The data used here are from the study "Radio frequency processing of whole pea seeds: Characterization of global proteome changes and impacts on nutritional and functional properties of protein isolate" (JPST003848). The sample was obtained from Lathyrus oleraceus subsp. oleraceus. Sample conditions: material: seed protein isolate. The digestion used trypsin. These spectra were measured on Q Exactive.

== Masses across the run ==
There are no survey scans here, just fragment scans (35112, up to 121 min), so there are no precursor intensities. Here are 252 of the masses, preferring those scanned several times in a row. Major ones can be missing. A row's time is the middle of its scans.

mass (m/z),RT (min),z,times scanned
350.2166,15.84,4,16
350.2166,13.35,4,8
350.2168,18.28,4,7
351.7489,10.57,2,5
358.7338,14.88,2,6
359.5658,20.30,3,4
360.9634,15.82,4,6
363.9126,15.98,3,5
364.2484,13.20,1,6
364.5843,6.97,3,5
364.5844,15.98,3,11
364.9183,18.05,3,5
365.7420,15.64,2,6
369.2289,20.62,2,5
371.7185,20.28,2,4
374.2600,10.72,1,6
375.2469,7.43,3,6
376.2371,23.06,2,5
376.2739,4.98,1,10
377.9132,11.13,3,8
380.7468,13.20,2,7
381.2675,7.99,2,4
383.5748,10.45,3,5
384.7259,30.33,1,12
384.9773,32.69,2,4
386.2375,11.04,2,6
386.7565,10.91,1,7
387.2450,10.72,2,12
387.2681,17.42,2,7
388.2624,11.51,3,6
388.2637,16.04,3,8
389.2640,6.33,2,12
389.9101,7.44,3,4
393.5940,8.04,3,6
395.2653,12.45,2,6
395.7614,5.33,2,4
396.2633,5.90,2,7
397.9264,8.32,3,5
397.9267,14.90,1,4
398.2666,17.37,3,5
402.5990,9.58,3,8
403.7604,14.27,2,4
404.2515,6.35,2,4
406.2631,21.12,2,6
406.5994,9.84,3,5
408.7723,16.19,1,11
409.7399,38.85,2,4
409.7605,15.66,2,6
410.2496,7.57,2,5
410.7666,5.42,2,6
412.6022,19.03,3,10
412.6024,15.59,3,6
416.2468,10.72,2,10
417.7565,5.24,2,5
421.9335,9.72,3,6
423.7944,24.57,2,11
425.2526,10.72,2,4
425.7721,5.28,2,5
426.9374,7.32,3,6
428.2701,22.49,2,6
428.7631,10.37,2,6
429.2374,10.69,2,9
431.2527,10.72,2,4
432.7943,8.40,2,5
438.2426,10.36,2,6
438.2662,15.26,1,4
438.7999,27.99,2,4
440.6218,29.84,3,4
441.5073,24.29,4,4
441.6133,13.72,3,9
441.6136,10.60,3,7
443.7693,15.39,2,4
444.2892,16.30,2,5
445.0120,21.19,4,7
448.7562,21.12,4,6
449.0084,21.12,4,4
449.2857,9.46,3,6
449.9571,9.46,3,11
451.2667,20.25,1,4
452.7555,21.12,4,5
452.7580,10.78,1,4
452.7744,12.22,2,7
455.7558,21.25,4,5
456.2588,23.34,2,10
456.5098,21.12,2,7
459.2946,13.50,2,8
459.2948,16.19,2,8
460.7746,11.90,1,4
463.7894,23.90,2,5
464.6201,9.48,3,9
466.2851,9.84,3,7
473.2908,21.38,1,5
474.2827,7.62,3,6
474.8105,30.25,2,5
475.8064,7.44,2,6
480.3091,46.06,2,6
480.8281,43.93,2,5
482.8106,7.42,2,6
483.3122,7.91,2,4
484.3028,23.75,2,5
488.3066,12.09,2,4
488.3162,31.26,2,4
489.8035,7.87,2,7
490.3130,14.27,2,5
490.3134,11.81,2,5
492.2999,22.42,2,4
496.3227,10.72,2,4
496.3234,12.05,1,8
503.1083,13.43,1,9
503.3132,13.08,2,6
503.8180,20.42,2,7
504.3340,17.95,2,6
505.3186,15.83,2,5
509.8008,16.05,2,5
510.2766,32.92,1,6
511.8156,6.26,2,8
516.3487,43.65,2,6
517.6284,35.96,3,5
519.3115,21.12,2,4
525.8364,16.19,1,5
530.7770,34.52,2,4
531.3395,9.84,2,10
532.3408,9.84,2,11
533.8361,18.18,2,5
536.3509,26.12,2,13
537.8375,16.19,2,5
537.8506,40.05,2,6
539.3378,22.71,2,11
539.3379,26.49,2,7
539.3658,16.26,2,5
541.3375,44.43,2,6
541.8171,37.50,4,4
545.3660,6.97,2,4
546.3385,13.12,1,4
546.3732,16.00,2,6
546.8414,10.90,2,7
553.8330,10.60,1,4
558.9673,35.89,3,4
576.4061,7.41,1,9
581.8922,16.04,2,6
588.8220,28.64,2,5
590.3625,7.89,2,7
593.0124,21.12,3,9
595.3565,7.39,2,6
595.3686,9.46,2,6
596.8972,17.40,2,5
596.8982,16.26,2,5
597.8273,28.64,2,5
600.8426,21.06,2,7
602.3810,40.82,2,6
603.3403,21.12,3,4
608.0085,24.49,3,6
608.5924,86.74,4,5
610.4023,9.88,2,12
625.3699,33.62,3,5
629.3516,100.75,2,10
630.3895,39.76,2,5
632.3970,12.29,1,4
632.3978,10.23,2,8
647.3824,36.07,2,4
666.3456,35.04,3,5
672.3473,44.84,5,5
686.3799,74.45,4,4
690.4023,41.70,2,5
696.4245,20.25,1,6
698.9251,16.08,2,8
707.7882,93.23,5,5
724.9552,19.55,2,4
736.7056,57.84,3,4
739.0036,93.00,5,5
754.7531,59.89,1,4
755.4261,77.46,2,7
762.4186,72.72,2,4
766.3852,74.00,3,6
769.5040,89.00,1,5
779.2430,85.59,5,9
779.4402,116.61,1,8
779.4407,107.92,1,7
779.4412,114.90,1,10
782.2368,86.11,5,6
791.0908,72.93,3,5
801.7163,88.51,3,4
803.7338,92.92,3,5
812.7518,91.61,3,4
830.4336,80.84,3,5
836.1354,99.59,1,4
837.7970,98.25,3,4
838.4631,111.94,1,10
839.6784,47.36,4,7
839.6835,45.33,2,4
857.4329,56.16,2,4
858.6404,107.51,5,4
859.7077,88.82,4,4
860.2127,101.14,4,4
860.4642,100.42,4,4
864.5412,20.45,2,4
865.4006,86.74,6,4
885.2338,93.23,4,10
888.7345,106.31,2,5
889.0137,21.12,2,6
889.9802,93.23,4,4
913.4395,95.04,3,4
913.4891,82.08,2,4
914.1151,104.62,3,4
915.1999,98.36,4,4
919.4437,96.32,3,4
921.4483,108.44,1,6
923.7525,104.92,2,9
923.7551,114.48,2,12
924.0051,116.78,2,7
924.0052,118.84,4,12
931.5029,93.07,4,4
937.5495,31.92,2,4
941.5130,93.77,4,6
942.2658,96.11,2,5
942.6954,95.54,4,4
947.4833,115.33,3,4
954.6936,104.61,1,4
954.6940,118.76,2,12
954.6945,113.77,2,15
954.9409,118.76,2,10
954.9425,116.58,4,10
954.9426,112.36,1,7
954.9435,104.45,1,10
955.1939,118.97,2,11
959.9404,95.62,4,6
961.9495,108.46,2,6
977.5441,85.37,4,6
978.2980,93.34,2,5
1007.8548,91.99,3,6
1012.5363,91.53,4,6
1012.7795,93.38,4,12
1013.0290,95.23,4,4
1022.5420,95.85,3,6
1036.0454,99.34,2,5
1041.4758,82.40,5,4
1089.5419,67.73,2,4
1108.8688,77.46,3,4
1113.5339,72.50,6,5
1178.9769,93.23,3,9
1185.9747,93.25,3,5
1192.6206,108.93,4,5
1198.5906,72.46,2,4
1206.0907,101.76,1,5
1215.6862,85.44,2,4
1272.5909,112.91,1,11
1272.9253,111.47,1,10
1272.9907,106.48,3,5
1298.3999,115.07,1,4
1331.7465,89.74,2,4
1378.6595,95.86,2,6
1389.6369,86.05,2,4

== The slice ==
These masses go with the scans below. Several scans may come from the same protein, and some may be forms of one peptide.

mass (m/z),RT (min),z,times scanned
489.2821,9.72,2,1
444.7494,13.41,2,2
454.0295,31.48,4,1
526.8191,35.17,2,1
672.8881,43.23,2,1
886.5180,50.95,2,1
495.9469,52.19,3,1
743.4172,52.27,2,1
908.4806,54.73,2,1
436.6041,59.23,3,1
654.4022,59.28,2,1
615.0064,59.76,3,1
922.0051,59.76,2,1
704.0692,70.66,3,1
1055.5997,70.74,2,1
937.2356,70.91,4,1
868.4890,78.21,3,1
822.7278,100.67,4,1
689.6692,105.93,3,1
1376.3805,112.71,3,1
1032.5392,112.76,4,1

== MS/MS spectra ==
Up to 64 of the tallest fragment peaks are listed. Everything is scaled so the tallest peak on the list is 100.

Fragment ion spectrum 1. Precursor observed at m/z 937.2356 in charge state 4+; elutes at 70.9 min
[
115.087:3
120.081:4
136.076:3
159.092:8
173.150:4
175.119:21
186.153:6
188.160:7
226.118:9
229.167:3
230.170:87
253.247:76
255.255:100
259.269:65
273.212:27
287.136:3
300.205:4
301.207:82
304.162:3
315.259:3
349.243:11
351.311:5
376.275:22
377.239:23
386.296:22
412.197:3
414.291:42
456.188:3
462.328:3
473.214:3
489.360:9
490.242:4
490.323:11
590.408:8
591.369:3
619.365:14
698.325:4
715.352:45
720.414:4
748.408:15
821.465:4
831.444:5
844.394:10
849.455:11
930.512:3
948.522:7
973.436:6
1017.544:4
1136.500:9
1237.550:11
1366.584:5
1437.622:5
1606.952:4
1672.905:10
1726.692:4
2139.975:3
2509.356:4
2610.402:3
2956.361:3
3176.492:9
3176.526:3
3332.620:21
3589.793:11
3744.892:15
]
Sequence: no reliable match

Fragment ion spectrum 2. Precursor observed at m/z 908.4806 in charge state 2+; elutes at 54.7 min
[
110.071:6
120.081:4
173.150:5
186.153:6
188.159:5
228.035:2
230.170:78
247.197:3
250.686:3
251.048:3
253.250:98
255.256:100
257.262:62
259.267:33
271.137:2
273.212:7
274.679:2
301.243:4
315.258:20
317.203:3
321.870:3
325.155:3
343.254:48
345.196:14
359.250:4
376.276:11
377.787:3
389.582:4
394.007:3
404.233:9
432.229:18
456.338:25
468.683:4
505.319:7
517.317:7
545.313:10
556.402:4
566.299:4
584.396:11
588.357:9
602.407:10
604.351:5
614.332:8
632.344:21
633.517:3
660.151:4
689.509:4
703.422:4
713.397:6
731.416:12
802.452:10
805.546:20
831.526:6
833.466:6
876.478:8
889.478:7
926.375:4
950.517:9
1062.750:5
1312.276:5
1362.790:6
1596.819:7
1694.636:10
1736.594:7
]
Sequence: (tmt)-DSLSVASFGAM(ox)EK(tmt)
Estimated confidence: 95%
Protein: Subtilisin-like protease SBT1.3 (KIW84_065493, A0A9D5AAG4)
Fragment annotation: 376.276 y1, 505.319 y2, 345.196 b1, 432.229 b2, 545.313 b3, 632.344 b4, 731.416 b5, 802.452 b6, 889.478 b7, 359.250 y1-NH3, 588.357 y3-CH4SO, 950.517 y7-CH4SO, 614.332 b4-H2O, 713.397 b5-H2O, 317.203 a1, 404.233 a2, 517.317 a3, 604.351 a4, 703.422 a5, 876.478 precursor-CH4SO++, 120.081 F immonium, 230.170 intact tag

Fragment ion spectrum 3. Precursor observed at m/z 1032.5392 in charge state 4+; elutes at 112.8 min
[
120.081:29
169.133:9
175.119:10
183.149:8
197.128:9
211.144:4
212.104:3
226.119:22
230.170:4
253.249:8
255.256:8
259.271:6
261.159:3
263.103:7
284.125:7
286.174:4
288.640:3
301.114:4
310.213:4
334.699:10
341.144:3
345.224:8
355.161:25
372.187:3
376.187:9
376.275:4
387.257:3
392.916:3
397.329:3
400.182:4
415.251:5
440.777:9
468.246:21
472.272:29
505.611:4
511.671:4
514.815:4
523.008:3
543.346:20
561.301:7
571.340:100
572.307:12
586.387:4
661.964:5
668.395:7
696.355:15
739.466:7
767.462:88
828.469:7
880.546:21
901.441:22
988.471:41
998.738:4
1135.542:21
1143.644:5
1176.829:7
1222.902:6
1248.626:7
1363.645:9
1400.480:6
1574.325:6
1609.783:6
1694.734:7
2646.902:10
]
Sequence: (tmt)-NAGVPVIFDAGGVDAPIPQELLDFVDIFSPNESELGR
Estimated confidence: 90%
Protein: Ribokinase (KIW84_010054, A0A9D4YJ09)
Fragment annotation: 175.119 y1, 345.224 y3, 561.301 y5, 901.441 y8, 988.471 y9, 1135.542 y10, 1248.626 y11, 1363.645 y12, 1609.783 y14, 415.251 b2, 472.272 b3, 571.340 b4, 668.395 b5, 767.462 b6, 880.546 b7, 387.257 a2, 543.346 a4, 739.466 a6, 169.133 internal VP-CO, 183.149 internal PI-CO, 197.128 internal VP, 211.144 internal PI, 212.104 internal PN, 226.119 internal PQ, 261.159 internal IF, 263.103 internal FD, 284.125 internal DAP, 301.114 internal DAGG, 310.213 internal PVI, 341.144 internal PNE, 355.161 internal PQE, 376.187 internal IFD, 468.246 internal IPQE, 572.307 internal PVIFD, 696.355 internal PQELLD, 120.081 F immonium, 230.170 intact tag

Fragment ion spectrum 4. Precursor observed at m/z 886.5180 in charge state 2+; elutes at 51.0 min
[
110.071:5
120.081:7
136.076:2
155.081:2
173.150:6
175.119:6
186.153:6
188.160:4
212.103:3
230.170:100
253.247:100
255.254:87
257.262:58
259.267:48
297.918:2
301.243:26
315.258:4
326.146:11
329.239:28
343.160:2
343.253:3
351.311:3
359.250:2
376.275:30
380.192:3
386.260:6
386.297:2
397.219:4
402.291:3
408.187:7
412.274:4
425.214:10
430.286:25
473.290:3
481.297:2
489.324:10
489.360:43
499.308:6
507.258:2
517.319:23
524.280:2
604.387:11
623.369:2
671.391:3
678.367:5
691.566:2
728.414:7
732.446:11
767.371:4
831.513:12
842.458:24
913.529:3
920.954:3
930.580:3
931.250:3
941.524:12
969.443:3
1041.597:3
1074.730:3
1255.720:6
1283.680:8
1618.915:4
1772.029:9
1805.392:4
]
Sequence: (tmt)-VTSPGGNVVQDIK(tmt)
Estimated confidence: 99%
Protein: GOLD domain-containing protein (KIW84_065528, A0A9D4WEX0)
Fragment annotation: 376.275 y1, 489.360 y2, 604.387 y3, 732.446 y4, 831.513 y5, 930.580 y6, 1255.720 y10, 329.239 b1, 430.286 b2, 517.319 b3, 671.391 b5, 728.414 b6, 842.458 b7, 941.524 b8, 1283.680 b11, 359.250 y1-NH3, 412.274 b2-H2O, 499.308 b3-H2O, 301.243 a1, 402.291 a2, 489.324 a3, 913.529 a8, 1772.029 precursor, 212.103 internal PGG, 326.146 internal PGGN, 343.160 internal VQD, 425.214 internal PGGNV, 524.280 internal PGGNVV, 230.170 intact tag

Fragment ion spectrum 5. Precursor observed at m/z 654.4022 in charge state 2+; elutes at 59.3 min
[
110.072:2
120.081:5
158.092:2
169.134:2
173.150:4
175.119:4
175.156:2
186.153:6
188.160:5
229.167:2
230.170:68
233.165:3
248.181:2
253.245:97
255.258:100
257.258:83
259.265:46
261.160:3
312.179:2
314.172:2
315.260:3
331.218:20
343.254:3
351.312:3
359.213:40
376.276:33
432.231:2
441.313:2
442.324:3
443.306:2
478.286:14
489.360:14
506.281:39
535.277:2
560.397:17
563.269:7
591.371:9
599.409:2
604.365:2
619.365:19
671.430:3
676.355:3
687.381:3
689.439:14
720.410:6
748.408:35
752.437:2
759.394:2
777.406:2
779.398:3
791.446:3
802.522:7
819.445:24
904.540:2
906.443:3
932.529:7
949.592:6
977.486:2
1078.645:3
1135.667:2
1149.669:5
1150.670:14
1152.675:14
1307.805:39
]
Sequence: (tmt)-EFIEALK(tmt)
Estimated confidence: 99%
Protein: Glutathione S-transferase (KIW84_010133, A0A9D4YMK6)
Fragment annotation: 376.276 y1, 489.360 y2, 560.397 y3, 689.439 y4, 802.522 y5, 949.592 y6, 359.213 b1, 506.281 b2, 619.365 b3, 748.408 b4, 819.445 b5, 932.529 b6, 671.430 y4-H2O, 331.218 a1, 478.286 a2, 591.371 a3, 720.410 a4, 791.446 a5, 904.540 a6, 1307.805 precursor, 314.172 internal IEA, 120.081 F immonium, 230.170 intact tag

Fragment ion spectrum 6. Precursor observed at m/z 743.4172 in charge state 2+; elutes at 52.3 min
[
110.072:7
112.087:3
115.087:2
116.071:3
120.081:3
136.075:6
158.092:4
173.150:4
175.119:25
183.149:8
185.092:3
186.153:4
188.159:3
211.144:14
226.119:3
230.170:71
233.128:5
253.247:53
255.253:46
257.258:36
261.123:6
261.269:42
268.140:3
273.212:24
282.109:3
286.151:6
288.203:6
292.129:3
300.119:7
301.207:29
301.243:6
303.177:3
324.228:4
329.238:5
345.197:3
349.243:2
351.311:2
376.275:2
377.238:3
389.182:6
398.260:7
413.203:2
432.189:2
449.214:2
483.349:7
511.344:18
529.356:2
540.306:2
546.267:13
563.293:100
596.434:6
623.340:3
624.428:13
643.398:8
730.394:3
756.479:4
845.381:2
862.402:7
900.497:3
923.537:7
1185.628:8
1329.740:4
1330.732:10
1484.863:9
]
Sequence: (tmt)-APLLPSDPYQR
Estimated confidence: 99%
Protein: a variant or close relative of Glutathione S-transferase (KIW84_010133, A0A9D4YMK6)
Fragment annotation: 175.119 y1, 303.177 y2, 563.293 y4, 862.402 y7, 1185.628 y10, 301.207 b1, 398.260 b2, 511.344 b3, 624.428 b4, 923.537 b7, 158.092 y1-NH3, 286.151 y2-NH3, 449.214 y3-NH3, 546.267 y4-NH3, 845.381 y7-NH3, 273.212 a1, 483.349 a3, 596.434 a4, 282.109 internal PSD-H2O, 300.119 internal PSD, 324.228 internal PLL, 389.182 internal PYQ, 413.203 internal LPSD, 623.340 internal PLLPSD, 112.087 R-NH3 immonium, 136.075 Y immonium, 230.170 intact tag

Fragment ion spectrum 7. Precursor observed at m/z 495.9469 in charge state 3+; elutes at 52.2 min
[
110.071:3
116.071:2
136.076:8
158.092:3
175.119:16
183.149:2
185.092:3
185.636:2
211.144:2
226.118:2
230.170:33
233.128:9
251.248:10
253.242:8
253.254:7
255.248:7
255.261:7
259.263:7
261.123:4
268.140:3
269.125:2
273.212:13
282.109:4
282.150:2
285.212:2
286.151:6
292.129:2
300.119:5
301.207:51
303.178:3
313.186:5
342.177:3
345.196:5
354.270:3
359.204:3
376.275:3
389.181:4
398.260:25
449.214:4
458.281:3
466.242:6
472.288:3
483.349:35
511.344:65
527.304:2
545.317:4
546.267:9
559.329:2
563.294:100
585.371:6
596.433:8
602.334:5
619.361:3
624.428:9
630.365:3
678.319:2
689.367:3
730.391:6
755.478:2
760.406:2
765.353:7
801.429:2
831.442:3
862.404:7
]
Same neutral mass as scan 6, in a different charge state and at about the same time. Recurring here: scan 6's b1, b2, b3, b4, y1, y2, y4 and y7.
Sequence: (tmt)-APLLPSDPYQR
Estimated confidence: 99%
Protein: a variant or close relative of Glutathione S-transferase (KIW84_010133, A0A9D4YMK6)
Fragment annotation: 175.119 y1, 303.178 y2, 466.242 y3, 563.294 y4, 282.150 y4++, 678.319 y5, 765.353 y6, 862.404 y7, 301.207 b1, 398.260 b2, 511.344 b3, 624.428 b4, 158.092 y1-NH3, 286.151 y2-NH3, 449.214 y3-NH3, 546.267 y4-NH3, 273.212 a1, 483.349 a3, 596.433 a4, 183.149 internal PL-CO, 185.092 internal PS, 211.144 internal PL, 233.128 internal PY-CO, 261.123 internal PY, 282.109 internal PSD-H2O, 292.129 internal YQ, 300.119 internal PSD, 389.181 internal PYQ, 136.076 Y immonium, 230.170 intact tag

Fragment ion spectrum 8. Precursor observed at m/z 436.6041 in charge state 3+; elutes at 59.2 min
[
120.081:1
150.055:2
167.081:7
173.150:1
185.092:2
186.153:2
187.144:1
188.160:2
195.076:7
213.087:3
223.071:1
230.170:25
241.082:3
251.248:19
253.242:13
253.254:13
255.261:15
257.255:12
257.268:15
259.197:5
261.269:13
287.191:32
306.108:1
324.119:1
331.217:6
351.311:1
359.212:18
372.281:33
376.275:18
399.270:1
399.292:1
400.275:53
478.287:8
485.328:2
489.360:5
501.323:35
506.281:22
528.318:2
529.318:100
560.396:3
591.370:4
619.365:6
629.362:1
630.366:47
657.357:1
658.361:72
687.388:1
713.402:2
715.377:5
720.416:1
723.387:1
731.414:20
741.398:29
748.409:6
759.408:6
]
The same neutral mass as scan 5, at another charge and at about the same time. Recurring here: scan 5's b1, b2, b3, b4, y1, y2 and y3.
Sequence: (tmt)-EFIEALK(tmt)
Estimated confidence: 90%
Protein: Glutathione S-transferase (KIW84_010133, A0A9D4YMK6)
Fragment annotation: 376.275 y1, 489.360 y2, 560.396 y3, 359.212 b1, 506.281 b2, 619.365 b3, 748.409 b4, 331.217 a1, 478.287 a2, 591.370 a3, 720.416 a4, 120.081 F immonium, 230.170 intact tag

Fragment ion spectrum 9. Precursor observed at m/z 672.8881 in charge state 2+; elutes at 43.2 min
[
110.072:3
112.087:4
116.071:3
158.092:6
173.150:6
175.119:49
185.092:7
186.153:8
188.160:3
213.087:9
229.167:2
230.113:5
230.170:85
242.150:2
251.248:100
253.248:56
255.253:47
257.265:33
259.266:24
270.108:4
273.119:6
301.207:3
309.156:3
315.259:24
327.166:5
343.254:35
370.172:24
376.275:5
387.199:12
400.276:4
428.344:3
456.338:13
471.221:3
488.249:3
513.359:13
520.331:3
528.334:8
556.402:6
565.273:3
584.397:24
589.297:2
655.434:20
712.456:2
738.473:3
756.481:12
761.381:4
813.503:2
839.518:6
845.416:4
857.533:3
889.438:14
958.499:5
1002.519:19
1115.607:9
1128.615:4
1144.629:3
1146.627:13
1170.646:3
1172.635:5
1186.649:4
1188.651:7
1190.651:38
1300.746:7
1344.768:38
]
Sequence: (tmt)-LLGAATTTPDR
Estimated confidence: 99%
Protein: Non-specific lipid-transfer protein 2 (A0A158V755)
Fragment annotation: 175.119 y1, 387.199 y3, 488.249 y4, 589.297 y5, 761.381 y7, 889.438 y9, 1002.519 y10, 343.254 b1, 456.338 b2, 513.359 b3, 584.397 b4, 655.434 b5, 756.481 b6, 857.533 b7, 1170.646 b10, 158.092 y1-NH3, 273.119 y2-NH3, 370.172 y3-NH3, 471.221 y4-NH3, 738.473 b6-H2O, 839.518 b7-H2O, 315.259 a1, 428.344 a2, 556.402 a4, 1344.768 precursor, 242.150 internal LGA, 112.087 R-NH3 immonium, 230.170 intact tag

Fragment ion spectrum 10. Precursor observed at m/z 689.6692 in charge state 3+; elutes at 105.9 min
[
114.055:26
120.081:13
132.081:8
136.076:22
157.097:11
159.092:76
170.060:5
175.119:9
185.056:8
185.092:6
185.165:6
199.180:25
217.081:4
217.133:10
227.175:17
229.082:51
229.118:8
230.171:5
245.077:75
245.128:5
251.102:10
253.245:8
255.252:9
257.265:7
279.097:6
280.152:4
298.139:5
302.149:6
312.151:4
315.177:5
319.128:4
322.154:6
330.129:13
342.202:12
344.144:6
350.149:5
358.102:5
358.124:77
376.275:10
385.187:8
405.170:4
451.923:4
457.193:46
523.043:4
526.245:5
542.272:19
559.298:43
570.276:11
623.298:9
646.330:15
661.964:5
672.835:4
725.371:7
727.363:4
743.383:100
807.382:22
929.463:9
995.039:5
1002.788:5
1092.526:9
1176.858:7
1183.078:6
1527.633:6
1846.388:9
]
Sequence: (ac)-ADEVILLDYWPSPFGM(ox)R
Estimated confidence: 99%
Protein: Glutathione S-transferase (KIW84_010133, A0A9D4YMK6)
Fragment annotation: 175.119 y1, 322.154 y2, 526.245 y4, 623.298 y5, 312.151 y5++, 807.382 y7, 114.055 b1, 229.082 b2, 358.124 b3, 457.193 b4, 570.276 b5, 315.177 y3-CH4SO, 559.298 y5-CH4SO, 280.152 y5-CH4SO++, 646.330 y6-CH4SO, 743.383 y7-CH4SO, 929.463 y8-CH4SO, 1092.526 y9-CH4SO, 330.129 a3, 157.097 internal PS-CO, 185.092 internal PS, 199.180 internal IL-CO, 217.081 internal DE-CO, 217.133 internal PF-CO, 227.175 internal IL, 229.118 internal EV, 245.077 internal DE, 245.128 internal PF, 251.102 internal DY-CO, 279.097 internal DY, 302.149 internal PFG, 342.202 internal EVI, 344.144 internal DEV, 350.149 internal YW, 120.081 F immonium, 136.076 Y immonium, 159.092 W immonium

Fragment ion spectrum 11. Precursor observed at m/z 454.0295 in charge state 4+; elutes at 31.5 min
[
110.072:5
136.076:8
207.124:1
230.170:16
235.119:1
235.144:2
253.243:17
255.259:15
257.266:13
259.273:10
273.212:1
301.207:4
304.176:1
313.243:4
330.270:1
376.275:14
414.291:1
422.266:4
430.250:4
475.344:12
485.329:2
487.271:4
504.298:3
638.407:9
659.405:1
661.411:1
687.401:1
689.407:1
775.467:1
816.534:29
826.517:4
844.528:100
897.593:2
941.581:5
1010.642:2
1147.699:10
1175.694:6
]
Sequence: (tmt)-AEGK(tmt)PPHYVK(tmt)
Estimated confidence: 99%
Protein: Co-chaperone protein p23 (KIW84_064525, A0A9D5A8A6)
Fragment annotation: 376.275 y1, 475.344 y2, 638.407 y3, 775.467 y4, 301.207 b1, 430.250 b2, 487.271 b3, 844.528 b4, 941.581 b5, 1175.694 b7, 826.517 b4-H2O, 273.212 a1, 816.534 a4, 1147.699 a7, 207.124 internal PH-CO, 235.119 internal PH, 110.072 H immonium, 136.076 Y immonium, 230.170 intact tag

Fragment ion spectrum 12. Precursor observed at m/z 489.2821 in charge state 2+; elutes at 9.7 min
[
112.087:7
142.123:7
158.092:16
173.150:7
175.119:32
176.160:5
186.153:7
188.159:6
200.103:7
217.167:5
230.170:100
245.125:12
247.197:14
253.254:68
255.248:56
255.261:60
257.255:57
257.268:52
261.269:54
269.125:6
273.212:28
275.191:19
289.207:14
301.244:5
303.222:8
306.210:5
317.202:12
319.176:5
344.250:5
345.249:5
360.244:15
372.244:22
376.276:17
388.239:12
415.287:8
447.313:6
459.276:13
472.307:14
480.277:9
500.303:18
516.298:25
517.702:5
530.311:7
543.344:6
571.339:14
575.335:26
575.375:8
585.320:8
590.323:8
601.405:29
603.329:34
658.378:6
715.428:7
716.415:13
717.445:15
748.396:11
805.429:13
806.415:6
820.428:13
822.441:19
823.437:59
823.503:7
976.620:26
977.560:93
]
Sequence: (tmt)-SAAGSISR
Estimated confidence: 99%
Protein: Non-specific lipid-transfer protein 2 (A0A158V755)
Fragment annotation: 175.119 y1, 590.323 y6, 317.202 b1, 388.239 b2, 459.276 b3, 516.298 b4, 603.329 b5, 716.415 b6, 158.092 y1-NH3, 245.125 y2-NH3, 585.320 b5-H2O, 289.207 a1, 360.244 a2, 575.335 a5, 480.277 precursor-H2O++, 977.560 precursor, 112.087 R-NH3 immonium, 230.170 intact tag

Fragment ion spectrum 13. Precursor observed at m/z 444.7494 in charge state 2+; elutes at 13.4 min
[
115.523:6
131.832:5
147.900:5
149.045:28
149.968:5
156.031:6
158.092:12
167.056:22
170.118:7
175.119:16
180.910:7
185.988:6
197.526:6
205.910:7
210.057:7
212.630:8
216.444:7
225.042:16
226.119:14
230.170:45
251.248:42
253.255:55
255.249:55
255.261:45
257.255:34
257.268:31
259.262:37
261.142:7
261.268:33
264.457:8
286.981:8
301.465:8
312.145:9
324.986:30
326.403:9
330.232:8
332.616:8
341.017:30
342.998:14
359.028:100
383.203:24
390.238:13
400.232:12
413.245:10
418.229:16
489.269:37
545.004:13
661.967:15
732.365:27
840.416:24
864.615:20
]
Sequence: (tmt)-GMAPGAR
Estimated confidence: 30%
Protein: Subtilisin-like protease SBT1.3 (KIW84_065493, A0A9D5AAG4), if the peptide is right
Fragment annotation: 175.119 y1, 400.232 y4, 418.229 b2, 489.269 b3, 158.092 y1-NH3, 383.203 y4-NH3, 390.238 a2, 230.170 intact tag

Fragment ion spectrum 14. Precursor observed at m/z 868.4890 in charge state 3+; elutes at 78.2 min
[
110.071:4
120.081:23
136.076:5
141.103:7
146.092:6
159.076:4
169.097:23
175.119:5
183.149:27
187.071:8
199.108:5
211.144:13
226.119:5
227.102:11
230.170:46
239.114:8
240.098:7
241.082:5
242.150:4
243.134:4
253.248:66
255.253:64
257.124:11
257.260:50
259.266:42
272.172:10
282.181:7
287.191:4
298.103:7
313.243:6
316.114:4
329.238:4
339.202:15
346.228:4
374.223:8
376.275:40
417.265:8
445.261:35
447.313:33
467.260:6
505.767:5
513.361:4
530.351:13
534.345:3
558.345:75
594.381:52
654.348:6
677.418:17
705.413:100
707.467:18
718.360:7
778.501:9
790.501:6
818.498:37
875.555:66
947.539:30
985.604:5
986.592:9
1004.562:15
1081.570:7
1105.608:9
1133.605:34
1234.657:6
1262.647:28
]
Sequence: (tmt)-GSALFIEGEEPIQQPAIFAK(tmt)
Estimated confidence: 99%
Protein: Ribokinase (KIW84_010054, A0A9D4YJ09)
Fragment annotation: 376.275 y1, 447.313 y2, 594.381 y3, 707.467 y4, 778.501 y5, 875.555 y6, 287.191 b1, 374.223 b2, 445.261 b3, 558.345 b4, 705.413 b5, 818.498 b6, 947.539 b7, 1004.562 b8, 1133.605 b9, 1262.647 b10, 986.592 y7-NH3, 346.228 a2, 417.265 a3, 530.351 a4, 677.418 a5, 790.501 a6, 1105.608 a9, 1234.657 a10, 141.103 internal PA-CO, 159.076 internal SA, 169.097 internal PA, 183.149 internal PI-CO, 187.071 internal EG, 199.108 internal EP-CO, 211.144 internal PI, 226.119 internal QP, 227.102 internal EP, 242.150 internal IQ, 243.134 internal IE, 257.124 internal QQ, 282.181 internal PAI, 298.103 internal EGE-H2O, 316.114 internal EGE, 339.202 internal PIQ, 467.260 internal PIQQ, 120.081 F immonium, 230.170 intact tag

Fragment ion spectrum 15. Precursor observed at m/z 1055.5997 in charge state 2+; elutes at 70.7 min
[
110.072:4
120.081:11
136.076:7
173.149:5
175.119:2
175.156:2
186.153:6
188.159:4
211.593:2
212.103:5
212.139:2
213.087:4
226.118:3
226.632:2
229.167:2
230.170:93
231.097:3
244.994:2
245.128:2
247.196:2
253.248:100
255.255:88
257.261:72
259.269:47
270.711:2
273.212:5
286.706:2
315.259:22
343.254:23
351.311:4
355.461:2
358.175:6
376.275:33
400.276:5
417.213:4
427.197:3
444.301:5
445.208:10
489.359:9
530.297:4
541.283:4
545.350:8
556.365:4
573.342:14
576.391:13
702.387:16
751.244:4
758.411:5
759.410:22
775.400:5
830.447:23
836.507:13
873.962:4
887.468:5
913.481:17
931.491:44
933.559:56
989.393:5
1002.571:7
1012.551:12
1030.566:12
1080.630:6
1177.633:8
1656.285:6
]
Sequence: (tmt)-ITEEGATVFPPYSLK(tmt)
Estimated confidence: 99%
Protein: Proteasome subunit beta (KIW84_010986, A0A9D4YML7)
Fragment annotation: 376.275 y1, 489.359 y2, 576.391 y3, 836.507 y5, 933.559 y6, 1080.630 y7, 343.254 b1, 444.301 b2, 573.342 b3, 702.387 b4, 759.410 b5, 830.447 b6, 931.491 b7, 1030.566 b8, 1177.633 b9, 913.481 b7-H2O, 1012.551 b8-H2O, 315.259 a1, 545.350 a3, 1002.571 a8, 213.087 internal TE-H2O, 231.097 internal TE, 245.128 internal FP, 358.175 internal PPY, 445.208 internal PPYS, 120.081 F immonium, 136.076 Y immonium, 230.170 intact tag

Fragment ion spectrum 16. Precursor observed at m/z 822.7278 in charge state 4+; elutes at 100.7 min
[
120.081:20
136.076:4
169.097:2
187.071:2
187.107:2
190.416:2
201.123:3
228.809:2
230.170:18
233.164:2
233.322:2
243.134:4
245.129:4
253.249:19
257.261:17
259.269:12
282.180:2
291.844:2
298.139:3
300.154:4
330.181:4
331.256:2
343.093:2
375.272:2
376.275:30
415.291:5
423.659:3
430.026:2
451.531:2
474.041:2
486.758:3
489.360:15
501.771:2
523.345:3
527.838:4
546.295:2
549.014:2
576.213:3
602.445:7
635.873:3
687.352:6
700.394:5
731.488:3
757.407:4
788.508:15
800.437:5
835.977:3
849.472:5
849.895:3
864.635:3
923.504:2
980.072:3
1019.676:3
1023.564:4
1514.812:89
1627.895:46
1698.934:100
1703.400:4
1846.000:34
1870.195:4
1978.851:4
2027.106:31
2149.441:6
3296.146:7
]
Sequence: (tmt)-IQK(tmt)PESEEDIAFLSVLELGELIK(tmt)
Estimated confidence: 99%
Protein: Amidase domain-containing protein (KIW84_071051, A0A9D4ZVD8)
Fragment annotation: 376.275 y1, 489.360 y2, 602.445 y3, 731.488 y4, 788.508 y5, 527.838 b5++, 635.873 b7++, 700.394 b8++, 1514.812 b9, 1627.895 b10, 1698.934 b11, 1846.000 b12, 923.504 b12++, 1023.564 b14++, 169.097 internal SV-H2O, 187.071 internal GE, 187.107 internal SV, 201.123 internal LS, 243.134 internal LE, 300.154 internal DIA, 120.081 F immonium, 230.170 intact tag

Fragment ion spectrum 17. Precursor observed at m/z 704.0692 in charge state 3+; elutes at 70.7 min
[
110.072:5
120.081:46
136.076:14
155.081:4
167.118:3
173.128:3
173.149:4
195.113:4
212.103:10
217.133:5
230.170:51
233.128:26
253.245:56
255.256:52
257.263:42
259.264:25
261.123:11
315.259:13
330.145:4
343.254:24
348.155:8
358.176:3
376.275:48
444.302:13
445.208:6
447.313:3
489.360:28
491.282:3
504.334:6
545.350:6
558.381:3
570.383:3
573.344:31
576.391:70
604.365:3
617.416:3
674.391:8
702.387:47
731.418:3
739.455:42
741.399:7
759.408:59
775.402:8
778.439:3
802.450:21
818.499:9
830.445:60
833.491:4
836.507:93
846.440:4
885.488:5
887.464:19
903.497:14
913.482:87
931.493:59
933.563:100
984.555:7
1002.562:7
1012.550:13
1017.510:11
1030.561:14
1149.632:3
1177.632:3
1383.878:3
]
Same neutral mass as scan 15, in a different charge state and at about the same time. The peaks in common include that scan's b7, b8, b9, y1, y2, y3, y5 and y6.
Sequence: (tmt)-ITEEGATVFPPYSLK(tmt)
Estimated confidence: 99%
Protein: Proteasome subunit beta (KIW84_010986, A0A9D4YML7)
Fragment annotation: 376.275 y1, 489.360 y2, 576.391 y3, 739.455 y4, 836.507 y5, 933.563 y6, 343.254 b1, 444.302 b2, 573.344 b3, 702.387 b4, 759.408 b5, 830.445 b6, 931.493 b7, 1030.561 b8, 1177.632 b9, 558.381 y3-H2O, 818.499 y5-H2O, 741.399 b5-H2O, 913.482 b7-H2O, 1012.550 b8-H2O, 315.259 a1, 545.350 a3, 674.391 a4, 731.418 a5, 802.450 a6, 903.497 a7, 1002.562 a8, 1149.632 a9, 167.118 internal PP-CO, 195.113 internal PP, 233.128 internal PY-CO, 261.123 internal PY, 330.145 internal PYS-H2O, 348.155 internal PYS, 358.176 internal PPY, 445.208 internal PPYS, 120.081 F immonium, 136.076 Y immonium, 230.170 intact tag

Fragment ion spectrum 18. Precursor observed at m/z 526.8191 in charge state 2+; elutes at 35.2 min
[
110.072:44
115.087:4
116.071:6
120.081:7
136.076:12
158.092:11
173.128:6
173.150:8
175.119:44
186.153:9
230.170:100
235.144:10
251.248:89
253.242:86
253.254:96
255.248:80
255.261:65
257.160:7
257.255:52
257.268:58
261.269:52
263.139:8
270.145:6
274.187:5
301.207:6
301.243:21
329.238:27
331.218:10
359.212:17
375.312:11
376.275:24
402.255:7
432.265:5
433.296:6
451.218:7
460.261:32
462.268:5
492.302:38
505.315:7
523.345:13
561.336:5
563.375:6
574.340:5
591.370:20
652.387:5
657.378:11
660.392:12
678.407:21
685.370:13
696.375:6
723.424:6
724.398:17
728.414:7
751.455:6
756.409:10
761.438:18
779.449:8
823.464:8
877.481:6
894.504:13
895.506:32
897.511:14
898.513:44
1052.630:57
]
Sequence: (tmt)-VYVSTVR
Estimated confidence: 99%
Protein: folate gamma-glutamyl hydrolase (KIW84_056597, A0A9D4X0Z7)
Fragment annotation: 175.119 y1, 274.187 y2, 462.268 y4, 561.336 y5, 724.398 y6, 329.238 b1, 492.302 b2, 591.370 b3, 678.407 b4, 779.449 b5, 158.092 y1-NH3, 257.160 y2-NH3, 660.392 b4-H2O, 761.438 b5-H2O, 301.243 a1, 563.375 a3, 751.455 a5, 1052.630 precursor, 136.076 Y immonium, 230.170 intact tag

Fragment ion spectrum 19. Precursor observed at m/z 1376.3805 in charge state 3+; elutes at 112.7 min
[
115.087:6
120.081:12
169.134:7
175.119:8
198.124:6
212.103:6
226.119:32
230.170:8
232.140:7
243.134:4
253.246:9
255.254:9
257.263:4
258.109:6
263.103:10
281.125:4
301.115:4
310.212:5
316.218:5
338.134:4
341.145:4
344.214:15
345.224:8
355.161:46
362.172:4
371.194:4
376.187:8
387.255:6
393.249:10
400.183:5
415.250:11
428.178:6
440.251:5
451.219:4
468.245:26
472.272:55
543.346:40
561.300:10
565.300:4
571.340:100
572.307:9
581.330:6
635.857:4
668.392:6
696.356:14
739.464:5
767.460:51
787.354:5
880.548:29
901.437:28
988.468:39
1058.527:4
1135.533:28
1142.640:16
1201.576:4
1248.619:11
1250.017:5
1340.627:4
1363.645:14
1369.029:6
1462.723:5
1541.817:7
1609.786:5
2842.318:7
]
Same neutral mass as scan 3, in a different charge state and at about the same time. Shared peaks include that scan's y3, y5, y8, y9, y10, y11, y12 and y14.
Sequence: (tmt)-NAGVPVIFDAGGVDAPIPQELLDFVDIFSPNESELGR
Estimated confidence: 99%
Protein: Ribokinase (KIW84_010054, A0A9D4YJ09)
Fragment annotation: 175.119 y1, 232.140 y2, 345.224 y3, 561.300 y5, 901.437 y8, 451.219 y8++, 988.468 y9, 1135.533 y10, 1248.619 y11, 1363.645 y12, 1462.723 y13, 1609.786 y14, 344.214 b1, 415.250 b2, 472.272 b3, 571.340 b4, 668.392 b5, 767.460 b6, 880.548 b7, 1142.640 b9, 1541.817 b14, 787.354 y7-NH3, 316.218 a1, 387.255 a2, 543.346 a4, 739.464 a6, 198.124 internal PQ-CO, 212.103 internal PN, 226.119 internal PQ, 243.134 internal EL, 258.109 internal QE, 263.103 internal FD, 301.115 internal DAGG, 310.212 internal PVI, 341.145 internal PNE, 355.161 internal PQE, 362.172 internal DFV, 371.194 internal QEL, 376.187 internal IFD, 428.178 internal SPNE, 468.245 internal IPQE, 565.300 internal PIPQE, 572.307 internal PVIFD, 581.330 internal PQELL, 696.356 internal PQELLD, 120.081 F immonium, 230.170 intact tag

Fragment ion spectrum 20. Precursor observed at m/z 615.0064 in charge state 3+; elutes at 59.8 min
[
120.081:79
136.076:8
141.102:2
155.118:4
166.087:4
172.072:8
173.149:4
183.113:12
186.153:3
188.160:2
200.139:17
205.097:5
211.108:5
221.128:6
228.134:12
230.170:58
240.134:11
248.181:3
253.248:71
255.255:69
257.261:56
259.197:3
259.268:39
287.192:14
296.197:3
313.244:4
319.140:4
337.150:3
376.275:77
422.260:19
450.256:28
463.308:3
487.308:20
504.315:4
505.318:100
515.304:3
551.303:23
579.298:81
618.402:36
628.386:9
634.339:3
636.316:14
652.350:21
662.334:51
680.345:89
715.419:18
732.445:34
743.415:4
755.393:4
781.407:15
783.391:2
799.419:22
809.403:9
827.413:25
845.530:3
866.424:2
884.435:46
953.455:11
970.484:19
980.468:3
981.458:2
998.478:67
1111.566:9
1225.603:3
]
Sequence: (tmt)-GYETFGNLNIEK(tmt)
Estimated confidence: 85%
Competing matches: (tmt)-GYETFGNINIEK(tmt) 15%
The sequence fits with Ile and with Leu.
Protein: Glutathione S-transferase (KIW84_010133, A0A9D4YMK6)
Fragment annotation, assuming the first: 376.275 y1, 505.318 y2, 618.402 y3, 732.445 y4, 845.530 y5, 287.192 b1, 450.256 b2, 579.298 b3, 680.345 b4, 827.413 b5, 884.435 b6, 998.478 b7, 1111.566 b8, 1225.603 b9, 487.308 y2-H2O, 715.419 y4-NH3, 662.334 b4-H2O, 809.403 b5-H2O, 866.424 b6-H2O, 980.468 b7-H2O, 981.458 b7-NH3, 259.197 a1, 422.260 a2, 551.303 a3, 652.350 a4, 799.419 a5, 970.484 a7, 172.072 internal GN, 200.139 internal NL-CO, 205.097 internal FG, 228.134 internal NL, 319.140 internal FGN, 120.081 F immonium, 136.076 Y immonium, 230.170 intact tag

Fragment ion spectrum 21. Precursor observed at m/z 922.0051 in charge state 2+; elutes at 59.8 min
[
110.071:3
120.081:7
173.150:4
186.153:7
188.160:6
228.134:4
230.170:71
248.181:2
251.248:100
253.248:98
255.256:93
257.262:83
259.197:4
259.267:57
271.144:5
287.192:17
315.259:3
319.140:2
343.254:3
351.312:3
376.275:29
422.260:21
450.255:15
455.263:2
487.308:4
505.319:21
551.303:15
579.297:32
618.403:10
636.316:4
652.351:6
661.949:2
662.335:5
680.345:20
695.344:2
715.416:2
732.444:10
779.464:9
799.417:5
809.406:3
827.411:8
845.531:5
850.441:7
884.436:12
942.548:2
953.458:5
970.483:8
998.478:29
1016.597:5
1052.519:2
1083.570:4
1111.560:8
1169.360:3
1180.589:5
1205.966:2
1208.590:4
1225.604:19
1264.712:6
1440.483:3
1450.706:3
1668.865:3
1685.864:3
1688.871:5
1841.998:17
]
Same neutral mass as scan 20, at another charge and at about the same time. Shared peaks include that scan's b7, b8, b9, y1, y2, y3, y4 and y5.
Sequence: (tmt)-GYETFGNLNIEK(tmt)
Estimated confidence: 85%
Competing matches: (tmt)-GYETFGNINIEK(tmt) 15%
The sequence fits with Ile and with Leu.
Protein: Glutathione S-transferase (KIW84_010133, A0A9D4YMK6)
Fragment annotation, assuming the first: 376.275 y1, 505.319 y2, 618.403 y3, 732.444 y4, 845.531 y5, 1016.597 y7, 1264.712 y9, 287.192 b1, 450.255 b2, 579.297 b3, 680.345 b4, 827.411 b5, 884.436 b6, 998.478 b7, 1111.560 b8, 1225.604 b9, 487.308 y2-H2O, 715.416 y4-NH3, 942.548 y6-NH3, 662.335 b4-H2O, 809.406 b5-H2O, 1450.706 b11-NH3, 259.197 a1, 422.260 a2, 551.303 a3, 652.351 a4, 799.417 a5, 970.483 a7, 1083.570 a8, 319.140 internal FGN, 455.263 internal NLNI, 120.081 F immonium, 230.170 intact tag

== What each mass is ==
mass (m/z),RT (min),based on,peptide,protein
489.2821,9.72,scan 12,(tmt)-SAAGSISR,Non-specific lipid-transfer protein 2 (A0A158V755)
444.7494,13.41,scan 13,(tmt)-GMAPGAR (only a guess),"Subtilisin-like protease SBT1.3 (A0A9D5AAG4), if the peptide is right"
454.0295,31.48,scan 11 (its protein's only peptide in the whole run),(tmt)-AEGK(tmt)PPHYVK(tmt),Co-chaperone protein p23 (A0A9D5A8A6) (rests on one peptide)
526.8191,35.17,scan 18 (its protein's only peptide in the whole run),(tmt)-VYVSTVR,folate gamma-glutamyl hydrolase (A0A9D4X0Z7) (rests on one peptide)
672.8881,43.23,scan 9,(tmt)-LLGAATTTPDR,Non-specific lipid-transfer protein 2 (A0A158V755)
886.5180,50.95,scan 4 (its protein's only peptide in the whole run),(tmt)-VTSPGGNVVQDIK(tmt),GOLD domain-containing protein (A0A9D4WEX0) (rests on one peptide)
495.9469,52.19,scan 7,(tmt)-APLLPSDPYQR,a variant or close relative of Glutathione S-transferase (A0A9D4YMK6)
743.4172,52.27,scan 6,(tmt)-APLLPSDPYQR,a variant or close relative of Glutathione S-transferase (A0A9D4YMK6)
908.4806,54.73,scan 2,(tmt)-DSLSVASFGAM(ox)EK(tmt),Subtilisin-like protease SBT1.3 (A0A9D5AAG4)
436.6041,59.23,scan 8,(tmt)-EFIEALK(tmt),Glutathione S-transferase (A0A9D4YMK6)
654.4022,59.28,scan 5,(tmt)-EFIEALK(tmt),Glutathione S-transferase (A0A9D4YMK6)
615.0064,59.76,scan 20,(tmt)-GYETFGNLNIEK(tmt),Glutathione S-transferase (A0A9D4YMK6)
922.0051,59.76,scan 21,(tmt)-GYETFGNLNIEK(tmt),Glutathione S-transferase (A0A9D4YMK6)
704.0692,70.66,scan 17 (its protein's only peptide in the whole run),(tmt)-ITEEGATVFPPYSLK(tmt),Proteasome subunit beta (A0A9D4YML7) (rests on one peptide)
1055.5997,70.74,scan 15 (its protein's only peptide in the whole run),(tmt)-ITEEGATVFPPYSLK(tmt),Proteasome subunit beta (A0A9D4YML7) (rests on one peptide)
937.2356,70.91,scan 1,unknown,-
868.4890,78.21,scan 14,(tmt)-GSALFIEGEEPIQQPAIFAK(tmt),Ribokinase (A0A9D4YJ09)
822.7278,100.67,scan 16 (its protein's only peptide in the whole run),(tmt)-IQK(tmt)PESEEDIAFLSVLELGELIK(tmt),Amidase domain-containing protein (A0A9D4ZVD8) (rests on one peptide)
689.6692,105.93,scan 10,(ac)-ADEVILLDYWPSPFGM(ox)R,Glutathione S-transferase (A0A9D4YMK6)
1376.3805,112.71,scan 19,(tmt)-NAGVPVIFDAGGVDAPIPQELLDFVDIFSPNESELGR,Ribokinase (A0A9D4YJ09)
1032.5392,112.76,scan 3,(tmt)-NAGVPVIFDAGGVDAPIPQELLDFVDIFSPNESELGR,Ribokinase (A0A9D4YJ09)

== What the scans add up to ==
- Scans 3, 14 and 19: 2 peptides of Ribokinase (KIW84_010054, A0A9D4YJ09). These scans cover residues 215-251 and 286-305 of its 368 residues.
- Scans 5, 6, 7, 8, 10, 20 and 21: 4 peptides of Glutathione S-transferase (KIW84_010133, A0A9D4YMK6) or of its close relatives.
- Scans 9 and 12: 2 peptides of Non-specific lipid-transfer protein 2 (A0A158V755). These scans cover residues 62-72 and 81-88 of its 120 residues.